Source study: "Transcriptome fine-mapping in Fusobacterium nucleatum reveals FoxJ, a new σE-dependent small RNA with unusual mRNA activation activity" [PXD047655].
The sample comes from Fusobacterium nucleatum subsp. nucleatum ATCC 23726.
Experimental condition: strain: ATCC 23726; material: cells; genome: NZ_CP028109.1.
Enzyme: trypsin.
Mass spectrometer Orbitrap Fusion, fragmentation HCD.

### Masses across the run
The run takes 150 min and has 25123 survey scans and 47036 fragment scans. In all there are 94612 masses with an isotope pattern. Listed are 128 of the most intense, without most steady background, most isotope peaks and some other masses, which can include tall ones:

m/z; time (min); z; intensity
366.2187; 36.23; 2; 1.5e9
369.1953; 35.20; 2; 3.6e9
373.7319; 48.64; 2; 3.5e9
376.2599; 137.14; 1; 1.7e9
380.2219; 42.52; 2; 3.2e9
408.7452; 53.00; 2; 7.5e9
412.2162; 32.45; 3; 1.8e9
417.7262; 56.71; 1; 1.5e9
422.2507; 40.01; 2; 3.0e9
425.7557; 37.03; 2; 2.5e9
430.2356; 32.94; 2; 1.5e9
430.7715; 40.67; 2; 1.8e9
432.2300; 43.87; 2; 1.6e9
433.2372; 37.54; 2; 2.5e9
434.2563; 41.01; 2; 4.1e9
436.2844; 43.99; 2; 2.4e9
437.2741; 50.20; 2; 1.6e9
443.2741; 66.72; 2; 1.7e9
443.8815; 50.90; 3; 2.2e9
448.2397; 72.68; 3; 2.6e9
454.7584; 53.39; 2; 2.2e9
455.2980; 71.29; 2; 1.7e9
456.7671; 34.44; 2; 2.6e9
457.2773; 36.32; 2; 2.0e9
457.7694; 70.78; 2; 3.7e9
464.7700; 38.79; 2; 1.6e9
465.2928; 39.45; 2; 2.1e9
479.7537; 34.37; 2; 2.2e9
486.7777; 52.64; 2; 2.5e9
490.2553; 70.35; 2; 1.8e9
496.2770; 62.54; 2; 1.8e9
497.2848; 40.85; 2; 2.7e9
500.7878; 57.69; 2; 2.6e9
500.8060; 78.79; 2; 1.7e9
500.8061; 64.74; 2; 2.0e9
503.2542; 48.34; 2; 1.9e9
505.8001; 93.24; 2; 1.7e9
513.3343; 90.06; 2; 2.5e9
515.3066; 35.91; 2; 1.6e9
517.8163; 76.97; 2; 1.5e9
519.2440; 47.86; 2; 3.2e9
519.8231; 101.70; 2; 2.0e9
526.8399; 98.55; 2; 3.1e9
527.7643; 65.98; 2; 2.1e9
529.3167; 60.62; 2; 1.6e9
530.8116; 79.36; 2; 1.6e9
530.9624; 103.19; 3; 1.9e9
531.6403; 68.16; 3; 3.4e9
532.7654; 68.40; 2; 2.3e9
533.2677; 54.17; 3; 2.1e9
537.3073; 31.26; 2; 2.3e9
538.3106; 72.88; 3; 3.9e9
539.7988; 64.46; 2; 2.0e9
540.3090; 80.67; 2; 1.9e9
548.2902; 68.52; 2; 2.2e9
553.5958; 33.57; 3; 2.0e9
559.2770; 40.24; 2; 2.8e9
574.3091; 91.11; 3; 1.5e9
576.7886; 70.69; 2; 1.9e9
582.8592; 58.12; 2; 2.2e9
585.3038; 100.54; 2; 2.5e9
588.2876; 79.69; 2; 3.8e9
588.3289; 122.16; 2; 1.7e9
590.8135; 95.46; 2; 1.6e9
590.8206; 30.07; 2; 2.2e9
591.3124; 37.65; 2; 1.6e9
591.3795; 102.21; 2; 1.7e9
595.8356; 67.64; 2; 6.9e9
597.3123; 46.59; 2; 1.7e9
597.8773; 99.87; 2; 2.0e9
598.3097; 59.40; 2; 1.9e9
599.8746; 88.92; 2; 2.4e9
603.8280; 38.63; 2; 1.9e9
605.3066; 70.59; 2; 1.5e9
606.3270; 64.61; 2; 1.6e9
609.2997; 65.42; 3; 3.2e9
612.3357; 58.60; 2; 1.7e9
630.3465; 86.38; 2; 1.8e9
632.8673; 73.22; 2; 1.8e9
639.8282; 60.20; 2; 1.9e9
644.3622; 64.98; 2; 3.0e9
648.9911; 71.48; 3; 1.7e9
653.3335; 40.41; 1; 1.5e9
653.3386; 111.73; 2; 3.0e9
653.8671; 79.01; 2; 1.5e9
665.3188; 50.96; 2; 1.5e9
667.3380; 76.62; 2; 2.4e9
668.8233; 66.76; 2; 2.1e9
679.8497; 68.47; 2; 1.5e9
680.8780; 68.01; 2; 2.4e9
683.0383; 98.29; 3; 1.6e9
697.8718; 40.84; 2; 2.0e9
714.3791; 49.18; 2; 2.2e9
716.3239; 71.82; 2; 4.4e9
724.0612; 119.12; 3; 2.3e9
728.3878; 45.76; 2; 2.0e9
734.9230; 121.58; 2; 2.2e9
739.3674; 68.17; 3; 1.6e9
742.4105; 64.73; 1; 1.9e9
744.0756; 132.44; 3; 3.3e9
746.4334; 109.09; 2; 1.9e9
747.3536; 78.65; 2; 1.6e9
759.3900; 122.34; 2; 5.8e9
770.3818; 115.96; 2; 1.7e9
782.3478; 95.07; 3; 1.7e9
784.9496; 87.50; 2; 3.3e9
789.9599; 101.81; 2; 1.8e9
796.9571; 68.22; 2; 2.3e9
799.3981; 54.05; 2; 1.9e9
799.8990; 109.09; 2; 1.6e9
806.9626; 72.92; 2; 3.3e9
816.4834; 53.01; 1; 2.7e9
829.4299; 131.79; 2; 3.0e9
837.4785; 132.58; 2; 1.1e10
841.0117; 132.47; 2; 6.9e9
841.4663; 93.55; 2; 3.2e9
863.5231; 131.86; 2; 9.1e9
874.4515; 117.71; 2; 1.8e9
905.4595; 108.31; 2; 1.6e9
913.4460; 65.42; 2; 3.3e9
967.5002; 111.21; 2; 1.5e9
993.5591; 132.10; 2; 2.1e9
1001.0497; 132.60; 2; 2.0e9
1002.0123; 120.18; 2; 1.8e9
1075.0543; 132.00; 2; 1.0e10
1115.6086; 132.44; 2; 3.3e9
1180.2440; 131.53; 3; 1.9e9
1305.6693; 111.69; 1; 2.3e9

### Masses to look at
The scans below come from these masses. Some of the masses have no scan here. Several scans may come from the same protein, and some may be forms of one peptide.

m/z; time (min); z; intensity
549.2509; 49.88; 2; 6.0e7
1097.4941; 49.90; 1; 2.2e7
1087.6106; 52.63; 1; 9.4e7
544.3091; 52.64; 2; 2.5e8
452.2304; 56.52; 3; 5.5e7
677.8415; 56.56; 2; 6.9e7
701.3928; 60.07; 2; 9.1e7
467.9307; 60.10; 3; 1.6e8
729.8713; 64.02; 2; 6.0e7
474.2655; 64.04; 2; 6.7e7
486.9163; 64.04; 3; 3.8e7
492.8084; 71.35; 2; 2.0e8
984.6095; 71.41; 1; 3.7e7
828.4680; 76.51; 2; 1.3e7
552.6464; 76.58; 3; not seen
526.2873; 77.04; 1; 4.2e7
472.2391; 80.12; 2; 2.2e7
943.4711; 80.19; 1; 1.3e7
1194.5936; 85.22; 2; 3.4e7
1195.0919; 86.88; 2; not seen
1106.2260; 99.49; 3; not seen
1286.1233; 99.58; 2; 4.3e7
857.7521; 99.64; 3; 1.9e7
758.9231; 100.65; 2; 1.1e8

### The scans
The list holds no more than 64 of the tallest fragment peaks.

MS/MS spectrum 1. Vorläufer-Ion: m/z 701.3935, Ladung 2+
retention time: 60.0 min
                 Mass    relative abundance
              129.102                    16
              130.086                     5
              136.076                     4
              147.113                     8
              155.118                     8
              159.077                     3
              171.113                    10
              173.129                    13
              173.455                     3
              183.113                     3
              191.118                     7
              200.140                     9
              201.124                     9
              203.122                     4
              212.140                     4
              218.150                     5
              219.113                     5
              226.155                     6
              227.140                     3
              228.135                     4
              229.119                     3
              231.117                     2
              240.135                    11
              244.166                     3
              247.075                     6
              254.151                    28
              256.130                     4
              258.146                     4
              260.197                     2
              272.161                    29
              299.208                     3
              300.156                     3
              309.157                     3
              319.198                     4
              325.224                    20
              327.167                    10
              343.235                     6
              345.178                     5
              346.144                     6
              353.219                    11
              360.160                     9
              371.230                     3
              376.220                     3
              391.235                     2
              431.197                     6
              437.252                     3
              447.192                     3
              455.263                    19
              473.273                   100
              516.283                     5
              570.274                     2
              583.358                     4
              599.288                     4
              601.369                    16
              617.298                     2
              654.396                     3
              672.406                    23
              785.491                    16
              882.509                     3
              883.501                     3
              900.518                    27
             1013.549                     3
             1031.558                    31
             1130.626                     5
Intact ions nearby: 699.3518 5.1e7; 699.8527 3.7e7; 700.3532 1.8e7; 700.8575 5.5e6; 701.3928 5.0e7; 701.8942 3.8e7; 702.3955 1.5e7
Peak identities:
147.113 y(1)
218.150 y(2)
319.198 y(3)
376.220 y(4)
473.273 y(5)
601.369 y(6)
672.406 y(7)
785.491 y(8)
900.518 y(9)
1031.558 y(10)
516.283 y(10) 2+
1130.626 y(11)
171.113 b(2)
272.161 b(3)
371.230 b(4)
617.298 b(6)
129.102 y(1)-H2O
130.086 y(1)-NH3
200.140 y(2)-H2O
201.124 y(2)-NH3
455.263 y(5)-H2O
583.358 y(6)-H2O
654.396 y(7)-H2O
882.509 y(9)-H2O
1013.549 y(10)-H2O
254.151 b(3)-H2O
353.219 b(4)-H2O
599.288 b(6)-H2O
244.166 a(3)
343.235 a(4)
159.077 int. GT
203.122 int. VM-CO
226.155 int. KP
229.119 int. DI
231.117 int. VM
240.135 int. GTV-H2O
247.075 int. MD
256.130 int. PGT
258.146 int. GTV
300.156 int. DIA
327.167 int. PGTA
346.144 int. VMD
360.160 int. MDI
431.197 int. MDIA
447.192 int. TVMD
Match: LGTVMDIAKPGTAK (confident)
Protein: Autotransporter domain-containing protein (HMPREF0397_1414, D5RDX9)

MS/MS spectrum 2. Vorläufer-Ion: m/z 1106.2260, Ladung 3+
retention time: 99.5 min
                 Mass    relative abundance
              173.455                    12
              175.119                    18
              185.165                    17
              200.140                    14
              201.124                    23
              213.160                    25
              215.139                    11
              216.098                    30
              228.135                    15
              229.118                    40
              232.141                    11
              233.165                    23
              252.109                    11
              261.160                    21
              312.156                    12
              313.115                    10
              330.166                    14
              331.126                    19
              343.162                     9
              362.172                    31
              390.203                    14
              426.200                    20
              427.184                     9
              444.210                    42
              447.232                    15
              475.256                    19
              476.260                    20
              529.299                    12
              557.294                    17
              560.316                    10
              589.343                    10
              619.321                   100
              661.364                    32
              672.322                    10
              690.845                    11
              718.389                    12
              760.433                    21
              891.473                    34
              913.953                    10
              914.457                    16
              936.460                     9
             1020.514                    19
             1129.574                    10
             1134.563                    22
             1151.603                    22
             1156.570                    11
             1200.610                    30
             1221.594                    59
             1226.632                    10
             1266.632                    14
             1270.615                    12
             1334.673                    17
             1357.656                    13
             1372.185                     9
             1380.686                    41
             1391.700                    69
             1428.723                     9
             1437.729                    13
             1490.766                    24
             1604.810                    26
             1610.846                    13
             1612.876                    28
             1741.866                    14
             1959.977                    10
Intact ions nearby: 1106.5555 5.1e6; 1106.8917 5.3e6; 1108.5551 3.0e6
Peak identities:
175.119 y(1)
232.141 y(2)
447.232 y(4)
560.316 y(5)
661.364 y(6)
760.433 y(7)
891.473 y(8)
1020.514 y(9)
1134.563 y(10)
1221.594 y(11)
1334.673 y(12)
1391.700 y(13)
1490.766 y(14)
1604.810 y(15)
1741.866 y(16)
1959.977 y(18)
1151.603 y(21) 2+
1266.632 y(23) 2+
1380.686 y(25) 2+
229.118 b(2)
330.166 b(3)
444.210 b(4)
557.294 b(5)
672.322 b(6)
1428.723 b(13)
913.953 b(16) 2+
936.460 y(17)-NH3 2+
1200.610 y(22)-NH3 2+
1372.185 y(25)-NH3 2+
312.156 b(3)-H2O
426.200 b(4)-H2O
427.184 b(4)-NH3
1270.615 b(23)-NH3 2+
201.124 a(2)
529.299 a(5)
200.140 int. NI-CO
215.139 int. TI
216.098 int. TN
228.135 int. NI
252.109 int. HN
313.115 int. DTN-H2O
331.126 int. DTN
343.162 int. NID
914.457 b(16) 2+ 13C
Match: IDTNIDLDDSK[+14.0157]IAFHNVGLSNEMVTINTGR (fairly confident)
Protein: Autotransporter domain-containing protein (HMPREF0397_1414, D5RDX9)

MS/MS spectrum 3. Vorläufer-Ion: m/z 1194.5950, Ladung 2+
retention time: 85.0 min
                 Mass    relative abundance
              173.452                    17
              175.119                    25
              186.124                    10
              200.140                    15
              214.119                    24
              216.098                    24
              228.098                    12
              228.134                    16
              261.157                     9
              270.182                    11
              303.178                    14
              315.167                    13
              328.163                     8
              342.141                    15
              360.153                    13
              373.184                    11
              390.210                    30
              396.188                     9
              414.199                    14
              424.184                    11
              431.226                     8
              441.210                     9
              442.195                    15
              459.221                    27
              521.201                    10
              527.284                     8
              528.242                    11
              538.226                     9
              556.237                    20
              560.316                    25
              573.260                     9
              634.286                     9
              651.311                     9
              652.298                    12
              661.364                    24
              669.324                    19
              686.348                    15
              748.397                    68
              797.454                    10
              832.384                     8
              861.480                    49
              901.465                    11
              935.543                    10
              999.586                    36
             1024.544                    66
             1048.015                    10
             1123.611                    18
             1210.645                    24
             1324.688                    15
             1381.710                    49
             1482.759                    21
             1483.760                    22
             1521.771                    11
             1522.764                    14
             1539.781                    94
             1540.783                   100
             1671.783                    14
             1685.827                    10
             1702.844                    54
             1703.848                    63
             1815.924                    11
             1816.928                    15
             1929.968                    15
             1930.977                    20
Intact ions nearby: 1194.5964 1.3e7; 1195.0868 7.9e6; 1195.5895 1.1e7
Peak identities:
175.119 y(1)
303.178 y(3)
390.210 y(4)
560.316 y(6)
661.364 y(7)
748.397 y(8)
861.480 y(9)
1024.544 y(10)
1123.611 y(11)
1210.645 y(12)
1324.688 y(13)
1381.710 y(14)
1482.759 y(15)
1539.781 y(16)
1702.844 y(17)
1815.924 y(18)
1929.968 y(19)
360.153 b(4)
459.221 b(5)
573.260 b(6)
686.348 b(7)
373.184 y(4)-NH3
1521.771 y(16)-H2O
1522.764 y(16)-NH3
1685.827 y(17)-NH3
228.098 b(3)-H2O
342.141 b(4)-H2O
441.210 b(5)-H2O
442.195 b(5)-NH3
556.237 b(6)-NH3
669.324 b(7)-NH3
832.384 b(8)-NH3
431.226 a(5)
186.124 int. NV-CO
200.140 int. NL-CO
214.119 int. NV
216.098 int. TN
228.134 int. NL
315.167 int. TNV
328.163 int. NVN
1483.760 y(15) 13C
1540.783 y(16) 13C
1703.848 y(17) 13C
1816.928 y(18) 13C
1930.977 y(19) 13C
Match: GSTNVNLYGTGNSVYLSTGISGAR (confident)
Protein: Autotransporter domain-containing protein (HMPREF0397_1414, D5RDX9)

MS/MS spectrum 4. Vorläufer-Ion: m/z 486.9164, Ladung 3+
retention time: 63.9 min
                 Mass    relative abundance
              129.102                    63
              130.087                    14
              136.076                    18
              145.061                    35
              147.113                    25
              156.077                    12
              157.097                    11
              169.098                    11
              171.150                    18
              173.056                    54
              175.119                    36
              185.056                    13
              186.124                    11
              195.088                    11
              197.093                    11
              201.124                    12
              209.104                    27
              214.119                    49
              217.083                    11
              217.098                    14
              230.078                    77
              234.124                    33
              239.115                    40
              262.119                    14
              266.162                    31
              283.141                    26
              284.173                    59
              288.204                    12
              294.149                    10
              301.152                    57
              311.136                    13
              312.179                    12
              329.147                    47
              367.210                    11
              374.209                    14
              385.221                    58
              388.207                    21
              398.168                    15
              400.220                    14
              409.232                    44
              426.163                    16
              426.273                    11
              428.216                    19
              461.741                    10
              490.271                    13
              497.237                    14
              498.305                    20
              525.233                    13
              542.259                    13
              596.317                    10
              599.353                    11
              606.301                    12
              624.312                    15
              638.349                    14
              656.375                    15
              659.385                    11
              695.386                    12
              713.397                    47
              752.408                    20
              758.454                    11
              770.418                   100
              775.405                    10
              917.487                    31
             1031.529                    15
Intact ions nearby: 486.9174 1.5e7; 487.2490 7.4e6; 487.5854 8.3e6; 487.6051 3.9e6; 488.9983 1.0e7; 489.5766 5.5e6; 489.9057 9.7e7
Peak identities:
147.113 y(1)
284.173 y(2)
385.221 y(3)
498.305 y(4)
599.353 y(5)
656.375 y(6)
713.397 y(7)
770.418 y(8)
917.487 y(9)
1031.529 y(10)
173.056 b(2)
230.078 b(3)
329.147 b(4)
428.216 b(5)
542.259 b(6)
129.102 y(1)-H2O
130.087 y(1)-NH3
266.162 y(2)-H2O
367.210 y(3)-H2O
695.386 y(7)-H2O
752.408 y(8)-H2O
311.136 b(4)-H2O
525.233 b(6)-NH3
145.061 a(2)
301.152 a(4)
400.220 a(5)
157.097 int. GV
186.124 int. VN-CO
214.119 int. VN
234.124 int. NF-CO
239.115 int. TH
262.119 int. NF
Match: N[+0.9840]GGVVNFGGGTITHK (confident)
Protein: Autotransporter domain-containing protein (HMPREF0397_1414, D5RDX9)

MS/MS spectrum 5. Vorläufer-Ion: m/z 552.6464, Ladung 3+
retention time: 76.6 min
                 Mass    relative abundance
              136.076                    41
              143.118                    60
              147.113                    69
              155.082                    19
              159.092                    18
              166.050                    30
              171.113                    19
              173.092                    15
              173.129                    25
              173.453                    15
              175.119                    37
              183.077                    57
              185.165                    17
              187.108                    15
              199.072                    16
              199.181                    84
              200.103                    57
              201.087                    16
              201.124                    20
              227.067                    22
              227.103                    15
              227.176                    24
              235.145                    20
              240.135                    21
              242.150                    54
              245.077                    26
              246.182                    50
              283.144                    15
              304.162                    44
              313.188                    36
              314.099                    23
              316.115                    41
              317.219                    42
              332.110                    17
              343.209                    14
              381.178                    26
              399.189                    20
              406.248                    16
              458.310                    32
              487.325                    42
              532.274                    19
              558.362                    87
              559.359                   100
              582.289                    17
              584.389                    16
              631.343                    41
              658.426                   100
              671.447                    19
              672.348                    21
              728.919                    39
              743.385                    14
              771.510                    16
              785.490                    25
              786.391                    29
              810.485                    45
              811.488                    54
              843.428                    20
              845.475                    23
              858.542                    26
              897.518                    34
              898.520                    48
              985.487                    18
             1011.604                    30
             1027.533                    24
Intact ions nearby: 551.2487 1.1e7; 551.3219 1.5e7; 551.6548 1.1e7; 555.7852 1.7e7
Peak identities:
147.113 y(1)
246.182 y(2)
317.219 y(3)
487.325 y(5)
558.362 y(6)
671.447 y(7)
785.490 y(8)
728.919 y(13) 2+
200.103 b(2)
743.385 b(6)
985.487 b(8)
183.077 b(2)-NH3
283.144 b(3)-H2O
242.150 int. IAG
313.188 int. AGLA
159.092 immonium W
Match: AQTNK[+14.0157]WQNIAGLAVK (fairly confident)
Protein: Autotransporter domain-containing protein (HMPREF0397_1414, D5RDX9)

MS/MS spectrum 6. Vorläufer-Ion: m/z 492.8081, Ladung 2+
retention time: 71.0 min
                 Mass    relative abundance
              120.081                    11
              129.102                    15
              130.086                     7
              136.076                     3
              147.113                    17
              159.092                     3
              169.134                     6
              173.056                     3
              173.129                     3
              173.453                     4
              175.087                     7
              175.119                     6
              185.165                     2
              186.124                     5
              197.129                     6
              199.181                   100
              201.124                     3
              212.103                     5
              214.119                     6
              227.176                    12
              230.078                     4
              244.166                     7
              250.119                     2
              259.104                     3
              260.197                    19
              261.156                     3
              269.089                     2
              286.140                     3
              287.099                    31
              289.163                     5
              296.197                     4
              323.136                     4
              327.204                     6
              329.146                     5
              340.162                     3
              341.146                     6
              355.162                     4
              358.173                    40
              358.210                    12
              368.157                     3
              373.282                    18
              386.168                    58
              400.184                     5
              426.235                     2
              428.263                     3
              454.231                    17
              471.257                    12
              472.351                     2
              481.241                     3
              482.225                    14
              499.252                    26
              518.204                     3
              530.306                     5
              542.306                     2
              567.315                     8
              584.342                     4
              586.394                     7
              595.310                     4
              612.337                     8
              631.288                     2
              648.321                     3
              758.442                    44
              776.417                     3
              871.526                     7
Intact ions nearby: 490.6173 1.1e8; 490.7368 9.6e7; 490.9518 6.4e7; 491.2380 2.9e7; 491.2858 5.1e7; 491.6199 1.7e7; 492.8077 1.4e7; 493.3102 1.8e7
Peak identities:
147.113 y(1)
260.197 y(2)
373.282 y(3)
472.351 y(4)
586.394 y(5)
758.442 y(7)
871.526 y(8)
227.176 b(2)
612.337 b(6)
129.102 y(1)-H2O
130.086 y(1)-NH3
595.310 b(6)-NH3
199.181 a(2)
584.342 a(6)
286.140 int. IGD
287.099 int. GDN
327.204 int. NVI
329.146 int. DNV
386.168 int. GDNV
400.184 int. IGDN
Match: LIGDNVILK (confident)
Protein: Autotransporter domain-containing protein (HMPREF0397_1414, D5RDX9)

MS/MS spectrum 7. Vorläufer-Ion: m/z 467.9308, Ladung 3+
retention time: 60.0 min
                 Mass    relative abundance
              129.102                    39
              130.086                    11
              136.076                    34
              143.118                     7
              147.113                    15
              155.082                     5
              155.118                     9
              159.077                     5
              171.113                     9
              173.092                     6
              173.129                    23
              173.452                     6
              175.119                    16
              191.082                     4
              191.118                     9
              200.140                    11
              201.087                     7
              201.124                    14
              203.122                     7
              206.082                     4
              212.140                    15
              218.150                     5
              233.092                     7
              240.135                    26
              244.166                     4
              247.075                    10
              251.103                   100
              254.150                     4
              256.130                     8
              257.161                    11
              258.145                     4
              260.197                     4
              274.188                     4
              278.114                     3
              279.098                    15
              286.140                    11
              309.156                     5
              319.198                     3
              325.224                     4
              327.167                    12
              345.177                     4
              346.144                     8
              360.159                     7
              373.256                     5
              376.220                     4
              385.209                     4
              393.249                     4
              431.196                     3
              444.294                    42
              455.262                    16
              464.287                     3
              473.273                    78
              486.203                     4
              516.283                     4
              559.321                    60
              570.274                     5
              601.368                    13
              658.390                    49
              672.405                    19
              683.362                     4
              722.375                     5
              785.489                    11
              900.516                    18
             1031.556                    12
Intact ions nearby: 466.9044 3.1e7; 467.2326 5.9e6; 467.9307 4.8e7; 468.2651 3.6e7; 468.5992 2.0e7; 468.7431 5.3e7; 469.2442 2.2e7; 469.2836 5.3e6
The same neutral mass as scan 1, at another charge and at about the same time. The peaks in common include scan 1's y(4), y(5), y(6), y(7), y(8), y(9), y(10) and y(10) 2+.
Peak identities:
147.113 y(1)
218.150 y(2)
319.198 y(3)
376.220 y(4)
473.273 y(5)
601.368 y(6)
672.405 y(7)
785.489 y(8)
393.249 y(8) 2+
900.516 y(9)
1031.556 y(10)
516.283 y(10) 2+
171.113 b(2)
129.102 y(1)-H2O
130.086 y(1)-NH3
200.140 y(2)-H2O
201.124 y(2)-NH3
455.262 y(5)-H2O
254.150 b(3)-H2O
143.118 a(2)
244.166 a(3)
240.135 int. GTV-H2O
256.130 int. PGT
258.145 int. GTV
327.167 int. PGTA
346.144 int. VMD
360.159 int. MDI
431.196 int. MDIA
Match: LGTVMDIAKPGTAK (confident)
Protein: Autotransporter domain-containing protein (HMPREF0397_1414, D5RDX9)
Probable co-eluting peptide: DYVDAVVR [z=2] - y(1) 175.119, y(2) 274.188, b(2) 279.098, y(3) 373.256, y(4) 444.294, y(5) 559.321, y(6) 658.390

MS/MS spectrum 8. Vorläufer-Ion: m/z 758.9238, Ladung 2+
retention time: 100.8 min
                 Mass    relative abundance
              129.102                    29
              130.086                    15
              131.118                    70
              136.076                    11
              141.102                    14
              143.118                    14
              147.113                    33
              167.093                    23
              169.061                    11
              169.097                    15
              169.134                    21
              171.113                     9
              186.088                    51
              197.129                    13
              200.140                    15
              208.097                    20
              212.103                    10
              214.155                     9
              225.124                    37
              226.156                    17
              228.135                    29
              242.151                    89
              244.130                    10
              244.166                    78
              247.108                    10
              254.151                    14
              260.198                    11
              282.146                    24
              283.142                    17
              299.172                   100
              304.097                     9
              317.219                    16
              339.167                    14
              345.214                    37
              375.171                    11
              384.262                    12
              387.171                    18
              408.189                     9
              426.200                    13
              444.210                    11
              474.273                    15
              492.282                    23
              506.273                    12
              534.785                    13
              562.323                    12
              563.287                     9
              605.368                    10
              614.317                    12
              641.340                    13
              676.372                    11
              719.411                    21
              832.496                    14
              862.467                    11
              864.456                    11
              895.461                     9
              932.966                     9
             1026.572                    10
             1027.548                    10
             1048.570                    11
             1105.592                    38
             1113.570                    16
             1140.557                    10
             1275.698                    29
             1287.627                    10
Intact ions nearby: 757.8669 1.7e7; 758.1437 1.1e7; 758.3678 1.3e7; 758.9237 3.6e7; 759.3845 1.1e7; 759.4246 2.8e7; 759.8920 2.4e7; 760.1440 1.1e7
Peak identities:
147.113 y(1)
244.166 y(2)
345.214 y(3)
492.282 y(4)
605.368 y(5)
719.411 y(6)
832.496 y(7)
1048.570 y(9)
1105.592 y(10)
1275.698 y(12)
242.151 b(2)
299.172 b(3)
129.102 y(1)-H2O
130.086 y(1)-NH3
226.156 y(2)-H2O
474.273 y(4)-H2O
225.124 b(2)-NH3
282.146 b(3)-NH3
895.461 b(9)-NH3
214.155 a(2)
143.118 int. GL-CO
171.113 int. GL
186.088 int. QG
200.140 int. IN-CO
228.135 int. IN
444.210 int. SEIN
Match: LQGLGSEINIFTPK (confident)
Protein: Autotransporter domain-containing protein (HMPREF0397_1414, D5RDX9)

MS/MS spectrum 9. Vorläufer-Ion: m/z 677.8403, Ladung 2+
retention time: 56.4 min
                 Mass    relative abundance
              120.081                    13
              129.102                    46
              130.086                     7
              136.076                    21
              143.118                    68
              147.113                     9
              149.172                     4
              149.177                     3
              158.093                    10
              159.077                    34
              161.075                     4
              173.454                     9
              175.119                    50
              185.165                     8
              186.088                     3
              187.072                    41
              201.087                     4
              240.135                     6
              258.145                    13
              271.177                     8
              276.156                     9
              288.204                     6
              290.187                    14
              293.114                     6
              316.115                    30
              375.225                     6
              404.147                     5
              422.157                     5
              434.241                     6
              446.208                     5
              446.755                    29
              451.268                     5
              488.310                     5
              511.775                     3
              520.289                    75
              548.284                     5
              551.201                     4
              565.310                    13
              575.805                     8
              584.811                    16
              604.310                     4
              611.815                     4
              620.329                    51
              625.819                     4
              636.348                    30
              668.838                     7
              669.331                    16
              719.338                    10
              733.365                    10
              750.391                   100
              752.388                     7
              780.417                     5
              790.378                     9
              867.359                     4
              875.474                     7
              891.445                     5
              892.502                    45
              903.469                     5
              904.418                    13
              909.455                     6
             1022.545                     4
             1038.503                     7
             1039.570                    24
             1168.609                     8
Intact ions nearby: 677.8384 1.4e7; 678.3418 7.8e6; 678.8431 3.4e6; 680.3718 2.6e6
Peak identities:
175.119 y(1)
288.204 y(2)
451.268 y(3)
565.310 y(4)
636.348 y(5)
750.391 y(6)
892.502 y(7)
446.755 y(7) 2+
1039.570 y(8)
520.289 y(8) 2+
1168.609 y(9)
584.811 y(9) 2+
620.329 y(10) 2+
187.072 b(2)
316.115 b(3)
719.338 b(6)
790.378 b(7)
904.418 b(8)
158.093 y(1)-NH3
271.177 y(2)-NH3
434.241 y(3)-NH3
548.284 y(4)-NH3
733.365 y(6)-NH3
875.474 y(7)-NH3
1022.545 y(8)-NH3
511.775 y(8)-NH3 2+
575.805 y(9)-H2O 2+
611.815 y(10)-NH3 2+
159.077 a(2)
668.838 p-H2O 2+
669.331 p-NH3 2+
186.088 int. NA
201.087 int. AE
290.187 int. FK[+14.0157]
120.081 immonium F
136.076 immonium Y
Match: DAEFK[+14.0157]NANYLR (fairly confident)
Protein: Autotransporter domain-containing protein (HMPREF0397_1414, D5RDX9)

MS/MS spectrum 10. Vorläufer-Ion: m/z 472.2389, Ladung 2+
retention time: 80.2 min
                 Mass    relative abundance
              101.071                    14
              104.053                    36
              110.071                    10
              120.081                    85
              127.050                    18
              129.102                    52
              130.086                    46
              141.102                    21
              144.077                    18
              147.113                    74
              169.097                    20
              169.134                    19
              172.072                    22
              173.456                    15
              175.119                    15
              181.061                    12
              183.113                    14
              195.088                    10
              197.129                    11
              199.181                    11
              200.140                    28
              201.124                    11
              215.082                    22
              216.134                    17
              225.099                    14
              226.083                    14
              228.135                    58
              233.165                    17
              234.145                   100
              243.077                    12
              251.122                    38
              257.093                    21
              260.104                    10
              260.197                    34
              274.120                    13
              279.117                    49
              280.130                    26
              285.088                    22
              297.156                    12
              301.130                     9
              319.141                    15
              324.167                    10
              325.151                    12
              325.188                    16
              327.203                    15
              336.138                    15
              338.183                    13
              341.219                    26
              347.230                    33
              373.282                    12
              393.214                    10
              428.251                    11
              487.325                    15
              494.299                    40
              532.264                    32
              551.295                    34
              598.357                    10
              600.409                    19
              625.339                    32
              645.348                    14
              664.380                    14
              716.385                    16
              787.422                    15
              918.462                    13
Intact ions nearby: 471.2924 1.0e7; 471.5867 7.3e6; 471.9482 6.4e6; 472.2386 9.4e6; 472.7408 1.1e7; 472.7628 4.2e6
Peak identities:
147.113 y(1)
234.145 y(2)
347.230 y(3)
494.299 y(4)
625.339 y(5)
172.072 b(2)
319.141 b(3)
129.102 y(1)-H2O
130.086 y(1)-NH3
216.134 y(2)-H2O
301.130 b(3)-H2O
144.077 a(2)
336.138 int. GFM
104.053 immonium M
120.081 immonium F
Match: NGFMFISK (confident)
Protein: Autotransporter domain-containing protein (HMPREF0397_1414, D5RDX9)
Probable co-eluting peptide: APVQVMAALGHYR [z=3] - b(2) 169.097, y(1) 175.119, y(2) 338.183, y(4) 532.264, y(5) 645.348, y(6) 716.385, y(7) 787.422, y(8) 918.462

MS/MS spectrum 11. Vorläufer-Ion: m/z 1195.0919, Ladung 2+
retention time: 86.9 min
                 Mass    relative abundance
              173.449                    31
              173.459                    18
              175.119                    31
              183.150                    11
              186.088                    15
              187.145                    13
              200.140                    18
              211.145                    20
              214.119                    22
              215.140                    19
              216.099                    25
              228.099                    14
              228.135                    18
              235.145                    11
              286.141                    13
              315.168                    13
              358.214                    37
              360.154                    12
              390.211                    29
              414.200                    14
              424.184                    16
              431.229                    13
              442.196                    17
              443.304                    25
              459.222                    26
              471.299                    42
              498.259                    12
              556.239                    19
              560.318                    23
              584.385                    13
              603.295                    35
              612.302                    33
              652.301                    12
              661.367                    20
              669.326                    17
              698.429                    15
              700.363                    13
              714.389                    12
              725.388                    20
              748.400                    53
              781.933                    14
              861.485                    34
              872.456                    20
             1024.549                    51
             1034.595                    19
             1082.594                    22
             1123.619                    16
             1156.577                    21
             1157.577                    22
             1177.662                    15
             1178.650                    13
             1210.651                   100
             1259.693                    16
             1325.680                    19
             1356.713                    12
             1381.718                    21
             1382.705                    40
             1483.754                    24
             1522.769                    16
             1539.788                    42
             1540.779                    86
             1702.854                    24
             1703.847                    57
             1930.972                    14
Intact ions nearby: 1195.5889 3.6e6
Relative to scan 3, this peptide measures about 0.99 Da heavier. Shared peaks include that scan's y(4), y(6), y(7), y(8), y(9), y(10), y(11) and y(12). Moved by the same mass: scan 3's y(13) to 1325.680, y(14) to 1382.705, y(15) to 1483.754, y(16) to 1540.779, y(17) to 1703.847.
Peak identities:
175.119 y(1)
390.211 y(4)
560.318 y(6)
661.367 y(7)
748.400 y(8)
861.485 y(9)
1024.549 y(10)
1123.619 y(11)
1210.651 y(12)
1325.680 y(13)
1382.705 y(14)
1483.754 y(15)
1540.779 y(16)
1703.847 y(17)
1930.972 y(19)
360.154 b(4)
459.222 b(5)
1522.769 y(16)-H2O
1157.577 y(23)-H2O 2+
228.099 b(3)-H2O
442.196 b(5)-NH3
556.239 b(6)-NH3
669.326 b(7)-NH3
431.229 a(5)
200.140 int. NL-CO
214.119 int. NV
216.099 int. TN
228.135 int. NL
315.168 int. TNV
Match: GSTNVNLYGTGN[+0.9840]SVYLSTGISGAR (confident)
Protein: Autotransporter domain-containing protein (HMPREF0397_1414, D5RDX9)

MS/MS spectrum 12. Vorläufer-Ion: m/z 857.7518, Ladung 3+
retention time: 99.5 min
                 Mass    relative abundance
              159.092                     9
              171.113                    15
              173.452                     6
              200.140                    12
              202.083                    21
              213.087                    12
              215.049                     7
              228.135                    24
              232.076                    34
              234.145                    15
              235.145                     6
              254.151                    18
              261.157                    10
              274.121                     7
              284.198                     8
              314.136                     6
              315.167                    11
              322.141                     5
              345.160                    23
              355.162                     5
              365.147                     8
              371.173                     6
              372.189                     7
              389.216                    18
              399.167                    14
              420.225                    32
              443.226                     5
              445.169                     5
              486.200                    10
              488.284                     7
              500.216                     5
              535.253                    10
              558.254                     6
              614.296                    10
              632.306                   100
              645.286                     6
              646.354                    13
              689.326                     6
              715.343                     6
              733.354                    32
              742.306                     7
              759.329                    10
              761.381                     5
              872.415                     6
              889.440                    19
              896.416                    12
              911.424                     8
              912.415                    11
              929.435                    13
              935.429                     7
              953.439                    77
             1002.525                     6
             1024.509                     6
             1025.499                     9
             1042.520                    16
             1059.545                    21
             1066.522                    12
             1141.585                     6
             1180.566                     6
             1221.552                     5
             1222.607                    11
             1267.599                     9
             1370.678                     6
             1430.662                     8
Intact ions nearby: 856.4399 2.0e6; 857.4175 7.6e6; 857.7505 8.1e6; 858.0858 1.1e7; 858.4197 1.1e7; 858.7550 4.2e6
Peak identities:
234.145 y(2)
420.225 y(3)
535.253 y(4)
632.306 y(5)
733.354 y(6)
896.416 y(7)
953.439 y(8)
1066.522 y(9)
1180.566 y(10)
1267.599 y(11)
1430.662 y(12)
171.113 b(2)
284.198 b(3)
929.435 b(10)
1042.520 b(11)
1141.585 b(12)
614.296 y(5)-H2O
715.343 y(6)-H2O
935.429 y(8)-H2O
911.424 b(10)-H2O
912.415 b(10)-NH3
1024.509 b(11)-H2O
1025.499 b(11)-NH3
200.140 int. IN-CO
202.083 int. NS
213.087 int. PD
228.135 int. IN
274.121 int. WS
314.136 int. TPD
315.167 int. INS
322.141 int. GYT
365.147 int. YSN
372.189 int. SNIG
399.167 int. PDW
486.200 int. PDWS
500.216 int. TPDW
159.092 immonium W
Match: GIINSDGASNIVYSNIGYTPDWSK (confident)
Protein: Autotransporter domain-containing protein (HMPREF0397_1414, D5RDX9)
Probable co-eluting peptide: AC[+57.0215]LFYGLGADGTVGANK [z=2] - b(2) 232.076, y(2) 261.157, b(3) 345.160, y(4) 389.216, y(5) 488.284, y(7) 646.354, y(8) 761.381, y(10) 889.440, y(11) 1002.525, y(12) 1059.545, y(13) 1222.607

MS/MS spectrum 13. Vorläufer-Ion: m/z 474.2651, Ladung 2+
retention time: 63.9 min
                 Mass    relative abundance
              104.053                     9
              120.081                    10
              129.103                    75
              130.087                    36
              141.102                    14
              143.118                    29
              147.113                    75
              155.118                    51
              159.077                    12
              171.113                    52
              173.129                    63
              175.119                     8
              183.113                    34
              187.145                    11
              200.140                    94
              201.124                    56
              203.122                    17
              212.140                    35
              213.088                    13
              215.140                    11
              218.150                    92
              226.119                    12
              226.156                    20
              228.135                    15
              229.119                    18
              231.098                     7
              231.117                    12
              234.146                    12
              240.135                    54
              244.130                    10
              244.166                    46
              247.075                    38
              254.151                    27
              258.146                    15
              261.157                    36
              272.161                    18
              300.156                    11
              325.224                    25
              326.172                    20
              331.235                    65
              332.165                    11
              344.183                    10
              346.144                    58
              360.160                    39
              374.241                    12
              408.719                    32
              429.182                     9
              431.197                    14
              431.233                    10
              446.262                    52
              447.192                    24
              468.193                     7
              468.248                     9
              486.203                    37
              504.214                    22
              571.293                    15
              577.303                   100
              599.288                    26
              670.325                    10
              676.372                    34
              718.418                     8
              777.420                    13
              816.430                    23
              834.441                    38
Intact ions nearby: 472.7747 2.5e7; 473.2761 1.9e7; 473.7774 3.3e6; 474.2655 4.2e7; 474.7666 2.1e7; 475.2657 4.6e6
Compared with scan 7, this peptide measures about 454.25 Da lighter. The peaks in common include that scan's b(2), y(1) and y(2). Shifted by that mass: scan 7's y(8) to 331.235 (y(3) here), y(9) to 446.262 (y(4) here), y(10) to 577.303 (y(5) here).
Peak identities:
147.113 y(1)
218.150 y(2)
331.235 y(3)
446.262 y(4)
577.303 y(5)
676.372 y(6)
777.420 y(7)
834.441 y(8)
171.113 b(2)
272.161 b(3)
129.103 y(1)-H2O
130.087 y(1)-NH3
200.140 y(2)-H2O
201.124 y(2)-NH3
816.430 y(8)-H2O
408.719 y(8)-H2O 2+
254.151 b(3)-H2O
599.288 b(6)-H2O
143.118 a(2)
244.166 a(3)
159.077 int. GT
203.122 int. VM-CO
229.119 int. DI
231.117 int. VM
240.135 int. GTV-H2O
247.075 int. MD
258.146 int. GTV
300.156 int. DIA
332.165 int. TVM
346.144 int. VMD
360.160 int. MDI
431.197 int. MDIA
447.192 int. TVMD
104.053 immonium M
Match: LGTVMDIAK (confident)
Protein: Autotransporter domain-containing protein (HMPREF0397_1414, D5RDX9)

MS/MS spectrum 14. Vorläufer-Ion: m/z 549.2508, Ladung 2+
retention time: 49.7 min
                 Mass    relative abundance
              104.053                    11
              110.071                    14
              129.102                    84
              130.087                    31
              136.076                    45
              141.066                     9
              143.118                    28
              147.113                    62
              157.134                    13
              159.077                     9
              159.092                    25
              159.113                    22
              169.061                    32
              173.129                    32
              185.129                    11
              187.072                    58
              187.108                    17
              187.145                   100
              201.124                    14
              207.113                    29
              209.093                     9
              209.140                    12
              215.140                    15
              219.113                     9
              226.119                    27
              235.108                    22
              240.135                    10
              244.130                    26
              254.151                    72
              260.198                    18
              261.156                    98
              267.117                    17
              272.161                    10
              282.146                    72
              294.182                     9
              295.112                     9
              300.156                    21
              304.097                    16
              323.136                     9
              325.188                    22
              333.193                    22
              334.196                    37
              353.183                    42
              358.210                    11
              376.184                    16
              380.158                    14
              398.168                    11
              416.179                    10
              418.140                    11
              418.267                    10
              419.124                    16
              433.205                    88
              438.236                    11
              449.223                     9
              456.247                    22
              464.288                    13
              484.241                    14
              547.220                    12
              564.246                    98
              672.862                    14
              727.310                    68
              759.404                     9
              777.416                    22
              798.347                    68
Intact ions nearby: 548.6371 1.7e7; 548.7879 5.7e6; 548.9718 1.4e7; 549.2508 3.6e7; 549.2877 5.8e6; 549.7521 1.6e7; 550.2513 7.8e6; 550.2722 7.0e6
Peak identities:
147.113 y(1)
261.156 y(2)
376.184 y(3)
433.205 y(4)
564.246 y(5)
727.310 y(6)
798.347 y(7)
187.072 b(2)
300.156 b(3)
129.102 y(1)-H2O
130.087 y(1)-NH3
244.130 y(2)-NH3
416.179 y(4)-NH3
547.220 y(5)-NH3
169.061 b(2)-H2O
282.146 b(3)-H2O
353.183 b(4)-H2O
159.077 a(2)
272.161 a(3)
157.134 int. IA-CO
185.129 int. IA
207.113 int. AY-CO
235.108 int. AY
267.117 int. YM-CO
295.112 int. YM
304.097 int. MGD
418.140 int. MGDN
104.053 immonium M
136.076 immonium Y
Match: EGIAYMGDNK (confident)
Protein: Autotransporter domain-containing protein (HMPREF0397_1414, D5RDX9)

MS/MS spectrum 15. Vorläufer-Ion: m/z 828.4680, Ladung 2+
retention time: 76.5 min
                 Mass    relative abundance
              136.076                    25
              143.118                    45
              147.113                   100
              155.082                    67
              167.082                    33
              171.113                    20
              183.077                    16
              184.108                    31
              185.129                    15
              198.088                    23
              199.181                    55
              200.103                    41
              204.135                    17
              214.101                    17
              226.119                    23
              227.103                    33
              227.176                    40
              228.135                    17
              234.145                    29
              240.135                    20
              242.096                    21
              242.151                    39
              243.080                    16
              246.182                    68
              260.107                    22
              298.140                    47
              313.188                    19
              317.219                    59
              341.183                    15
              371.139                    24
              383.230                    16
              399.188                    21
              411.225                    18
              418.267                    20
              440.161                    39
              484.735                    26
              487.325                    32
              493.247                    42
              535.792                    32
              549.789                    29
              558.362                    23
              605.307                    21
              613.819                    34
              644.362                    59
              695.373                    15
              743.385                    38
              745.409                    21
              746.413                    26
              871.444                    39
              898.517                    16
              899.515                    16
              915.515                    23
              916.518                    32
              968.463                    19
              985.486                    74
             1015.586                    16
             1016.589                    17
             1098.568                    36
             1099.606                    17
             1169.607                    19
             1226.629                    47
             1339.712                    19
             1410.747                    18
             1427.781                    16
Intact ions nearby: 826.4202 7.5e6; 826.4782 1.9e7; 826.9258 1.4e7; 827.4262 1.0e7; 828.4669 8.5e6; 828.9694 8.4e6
The same neutral mass as scan 5, at another charge and at about the same time. Recurring here: that scan's b(2), b(6), b(8), y(1), y(2), y(3), y(5) and y(6).
Peak identities:
147.113 y(1)
246.182 y(2)
317.219 y(3)
487.325 y(5)
558.362 y(6)
200.103 b(2)
743.385 b(6)
871.444 b(7)
985.486 b(8)
493.247 b(8) 2+
1098.568 b(9)
549.789 b(9) 2+
1169.607 b(10)
1226.629 b(11)
613.819 b(11) 2+
1339.712 b(12)
1410.747 b(13)
183.077 b(2)-NH3
968.463 b(8)-NH3
484.735 b(8)-NH3 2+
605.307 b(11)-NH3 2+
746.413 b(14)-H2O 2+
143.118 int. GL-CO
171.113 int. GL
185.129 int. IA
228.135 int. NI
242.151 int. IAG
313.188 int. AGLA
Match: AQTNK[+14.0157]WQNIAGLAVK (fairly confident)
Protein: Autotransporter domain-containing protein (HMPREF0397_1414, D5RDX9)

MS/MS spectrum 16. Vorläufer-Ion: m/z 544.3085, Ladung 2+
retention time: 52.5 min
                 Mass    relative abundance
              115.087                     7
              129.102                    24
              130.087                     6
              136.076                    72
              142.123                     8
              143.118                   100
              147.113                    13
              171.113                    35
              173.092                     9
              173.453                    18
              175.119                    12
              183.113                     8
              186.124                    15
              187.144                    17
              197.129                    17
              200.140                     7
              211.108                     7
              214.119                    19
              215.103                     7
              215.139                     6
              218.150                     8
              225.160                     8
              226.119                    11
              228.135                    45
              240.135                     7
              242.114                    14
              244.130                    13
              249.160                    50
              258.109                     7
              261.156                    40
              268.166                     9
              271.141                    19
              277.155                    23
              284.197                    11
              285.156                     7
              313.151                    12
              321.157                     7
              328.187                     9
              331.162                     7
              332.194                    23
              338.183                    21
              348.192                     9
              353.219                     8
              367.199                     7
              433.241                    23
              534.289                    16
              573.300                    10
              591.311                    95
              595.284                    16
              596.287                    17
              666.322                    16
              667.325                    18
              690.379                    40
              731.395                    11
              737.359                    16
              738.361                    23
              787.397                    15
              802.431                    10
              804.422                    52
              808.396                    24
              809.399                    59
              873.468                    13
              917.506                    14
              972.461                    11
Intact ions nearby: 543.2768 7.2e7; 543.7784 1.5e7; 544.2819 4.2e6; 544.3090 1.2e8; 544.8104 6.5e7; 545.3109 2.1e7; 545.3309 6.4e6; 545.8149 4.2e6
Peak identities:
147.113 y(1)
261.156 y(2)
332.194 y(3)
433.241 y(4)
534.289 y(5)
591.311 y(6)
690.379 y(7)
804.422 y(8)
917.506 y(9)
171.113 b(2)
284.197 b(3)
129.102 y(1)-H2O
130.087 y(1)-NH3
244.130 y(2)-NH3
573.300 y(6)-H2O
787.397 y(8)-NH3
143.118 a(2)
271.141 int. NVG
331.162 int. GTTA
Match: GIINVGTTANK (confident)
Protein: Autotransporter domain-containing protein (HMPREF0397_1414, D5RDX9)
Probable co-eluting peptide: LYAAAGAEYR [z=2] - y(1) 175.119, b(2) 277.155, y(2) 338.183, b(3) 348.192, y(5) 595.284, y(6) 666.322, y(7) 737.359, y(8) 808.396

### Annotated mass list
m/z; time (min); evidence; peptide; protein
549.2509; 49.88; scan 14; EGIAYMGDNK; Autotransporter domain-containing protein (D5RDX9)
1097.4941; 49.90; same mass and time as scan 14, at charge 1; EGIAYMGDNK; Autotransporter domain-containing protein (D5RDX9)
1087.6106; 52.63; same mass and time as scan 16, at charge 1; GIINVGTTANK; Autotransporter domain-containing protein (D5RDX9)
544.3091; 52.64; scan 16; GIINVGTTANK; Autotransporter domain-containing protein (D5RDX9)
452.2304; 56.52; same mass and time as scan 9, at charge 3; DAEFK[+14.0157]NANYLR; Autotransporter domain-containing protein (D5RDX9)
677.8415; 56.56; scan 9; DAEFK[+14.0157]NANYLR; Autotransporter domain-containing protein (D5RDX9)
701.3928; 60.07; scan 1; LGTVMDIAKPGTAK; Autotransporter domain-containing protein (D5RDX9)
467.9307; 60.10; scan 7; LGTVMDIAKPGTAK; Autotransporter domain-containing protein (D5RDX9)
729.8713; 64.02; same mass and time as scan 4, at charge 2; N[+0.9840]GGVVNFGGGTITHK; Autotransporter domain-containing protein (D5RDX9)
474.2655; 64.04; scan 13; LGTVMDIAK; Autotransporter domain-containing protein (D5RDX9)
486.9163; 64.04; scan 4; N[+0.9840]GGVVNFGGGTITHK; Autotransporter domain-containing protein (D5RDX9)
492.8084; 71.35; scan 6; LIGDNVILK; Autotransporter domain-containing protein (D5RDX9)
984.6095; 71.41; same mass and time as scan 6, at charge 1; LIGDNVILK; Autotransporter domain-containing protein (D5RDX9)
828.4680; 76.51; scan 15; AQTNK[+14.0157]WQNIAGLAVK; Autotransporter domain-containing protein (D5RDX9)
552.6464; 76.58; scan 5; AQTNK[+14.0157]WQNIAGLAVK; Autotransporter domain-containing protein (D5RDX9)
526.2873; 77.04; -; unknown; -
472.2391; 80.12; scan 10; NGFMFISK; Autotransporter domain-containing protein (D5RDX9)
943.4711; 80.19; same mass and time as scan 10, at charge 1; NGFMFISK; Autotransporter domain-containing protein (D5RDX9)
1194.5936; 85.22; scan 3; GSTNVNLYGTGNSVYLSTGISGAR; Autotransporter domain-containing protein (D5RDX9)
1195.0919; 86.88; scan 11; GSTNVNLYGTGN[+0.9840]SVYLSTGISGAR; Autotransporter domain-containing protein (D5RDX9)
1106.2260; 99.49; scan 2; IDTNIDLDDSK[+14.0157]IAFHNVGLSNEMVTINTGR; Autotransporter domain-containing protein (D5RDX9)
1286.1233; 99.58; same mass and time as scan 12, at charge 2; GIINSDGASNIVYSNIGYTPDWSK; Autotransporter domain-containing protein (D5RDX9)
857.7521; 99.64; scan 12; GIINSDGASNIVYSNIGYTPDWSK; Autotransporter domain-containing protein (D5RDX9)
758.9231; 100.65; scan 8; LQGLGSEINIFTPK; Autotransporter domain-containing protein (D5RDX9)

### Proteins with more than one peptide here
- Scans 1, 2, 3, 4, 5, 6, 7, 8, 9, 10, 11, 12, 13, 14, 15 and 16: 13 peptides of Autotransporter domain-containing protein (HMPREF0397_1414, D5RDX9). These scans cover residues 501-524, 530-553, 620-630, 745-766, 832-845, 852-872, 906-920, 973-987, 1061-1069 and 1115-1144 of its 2072 residues.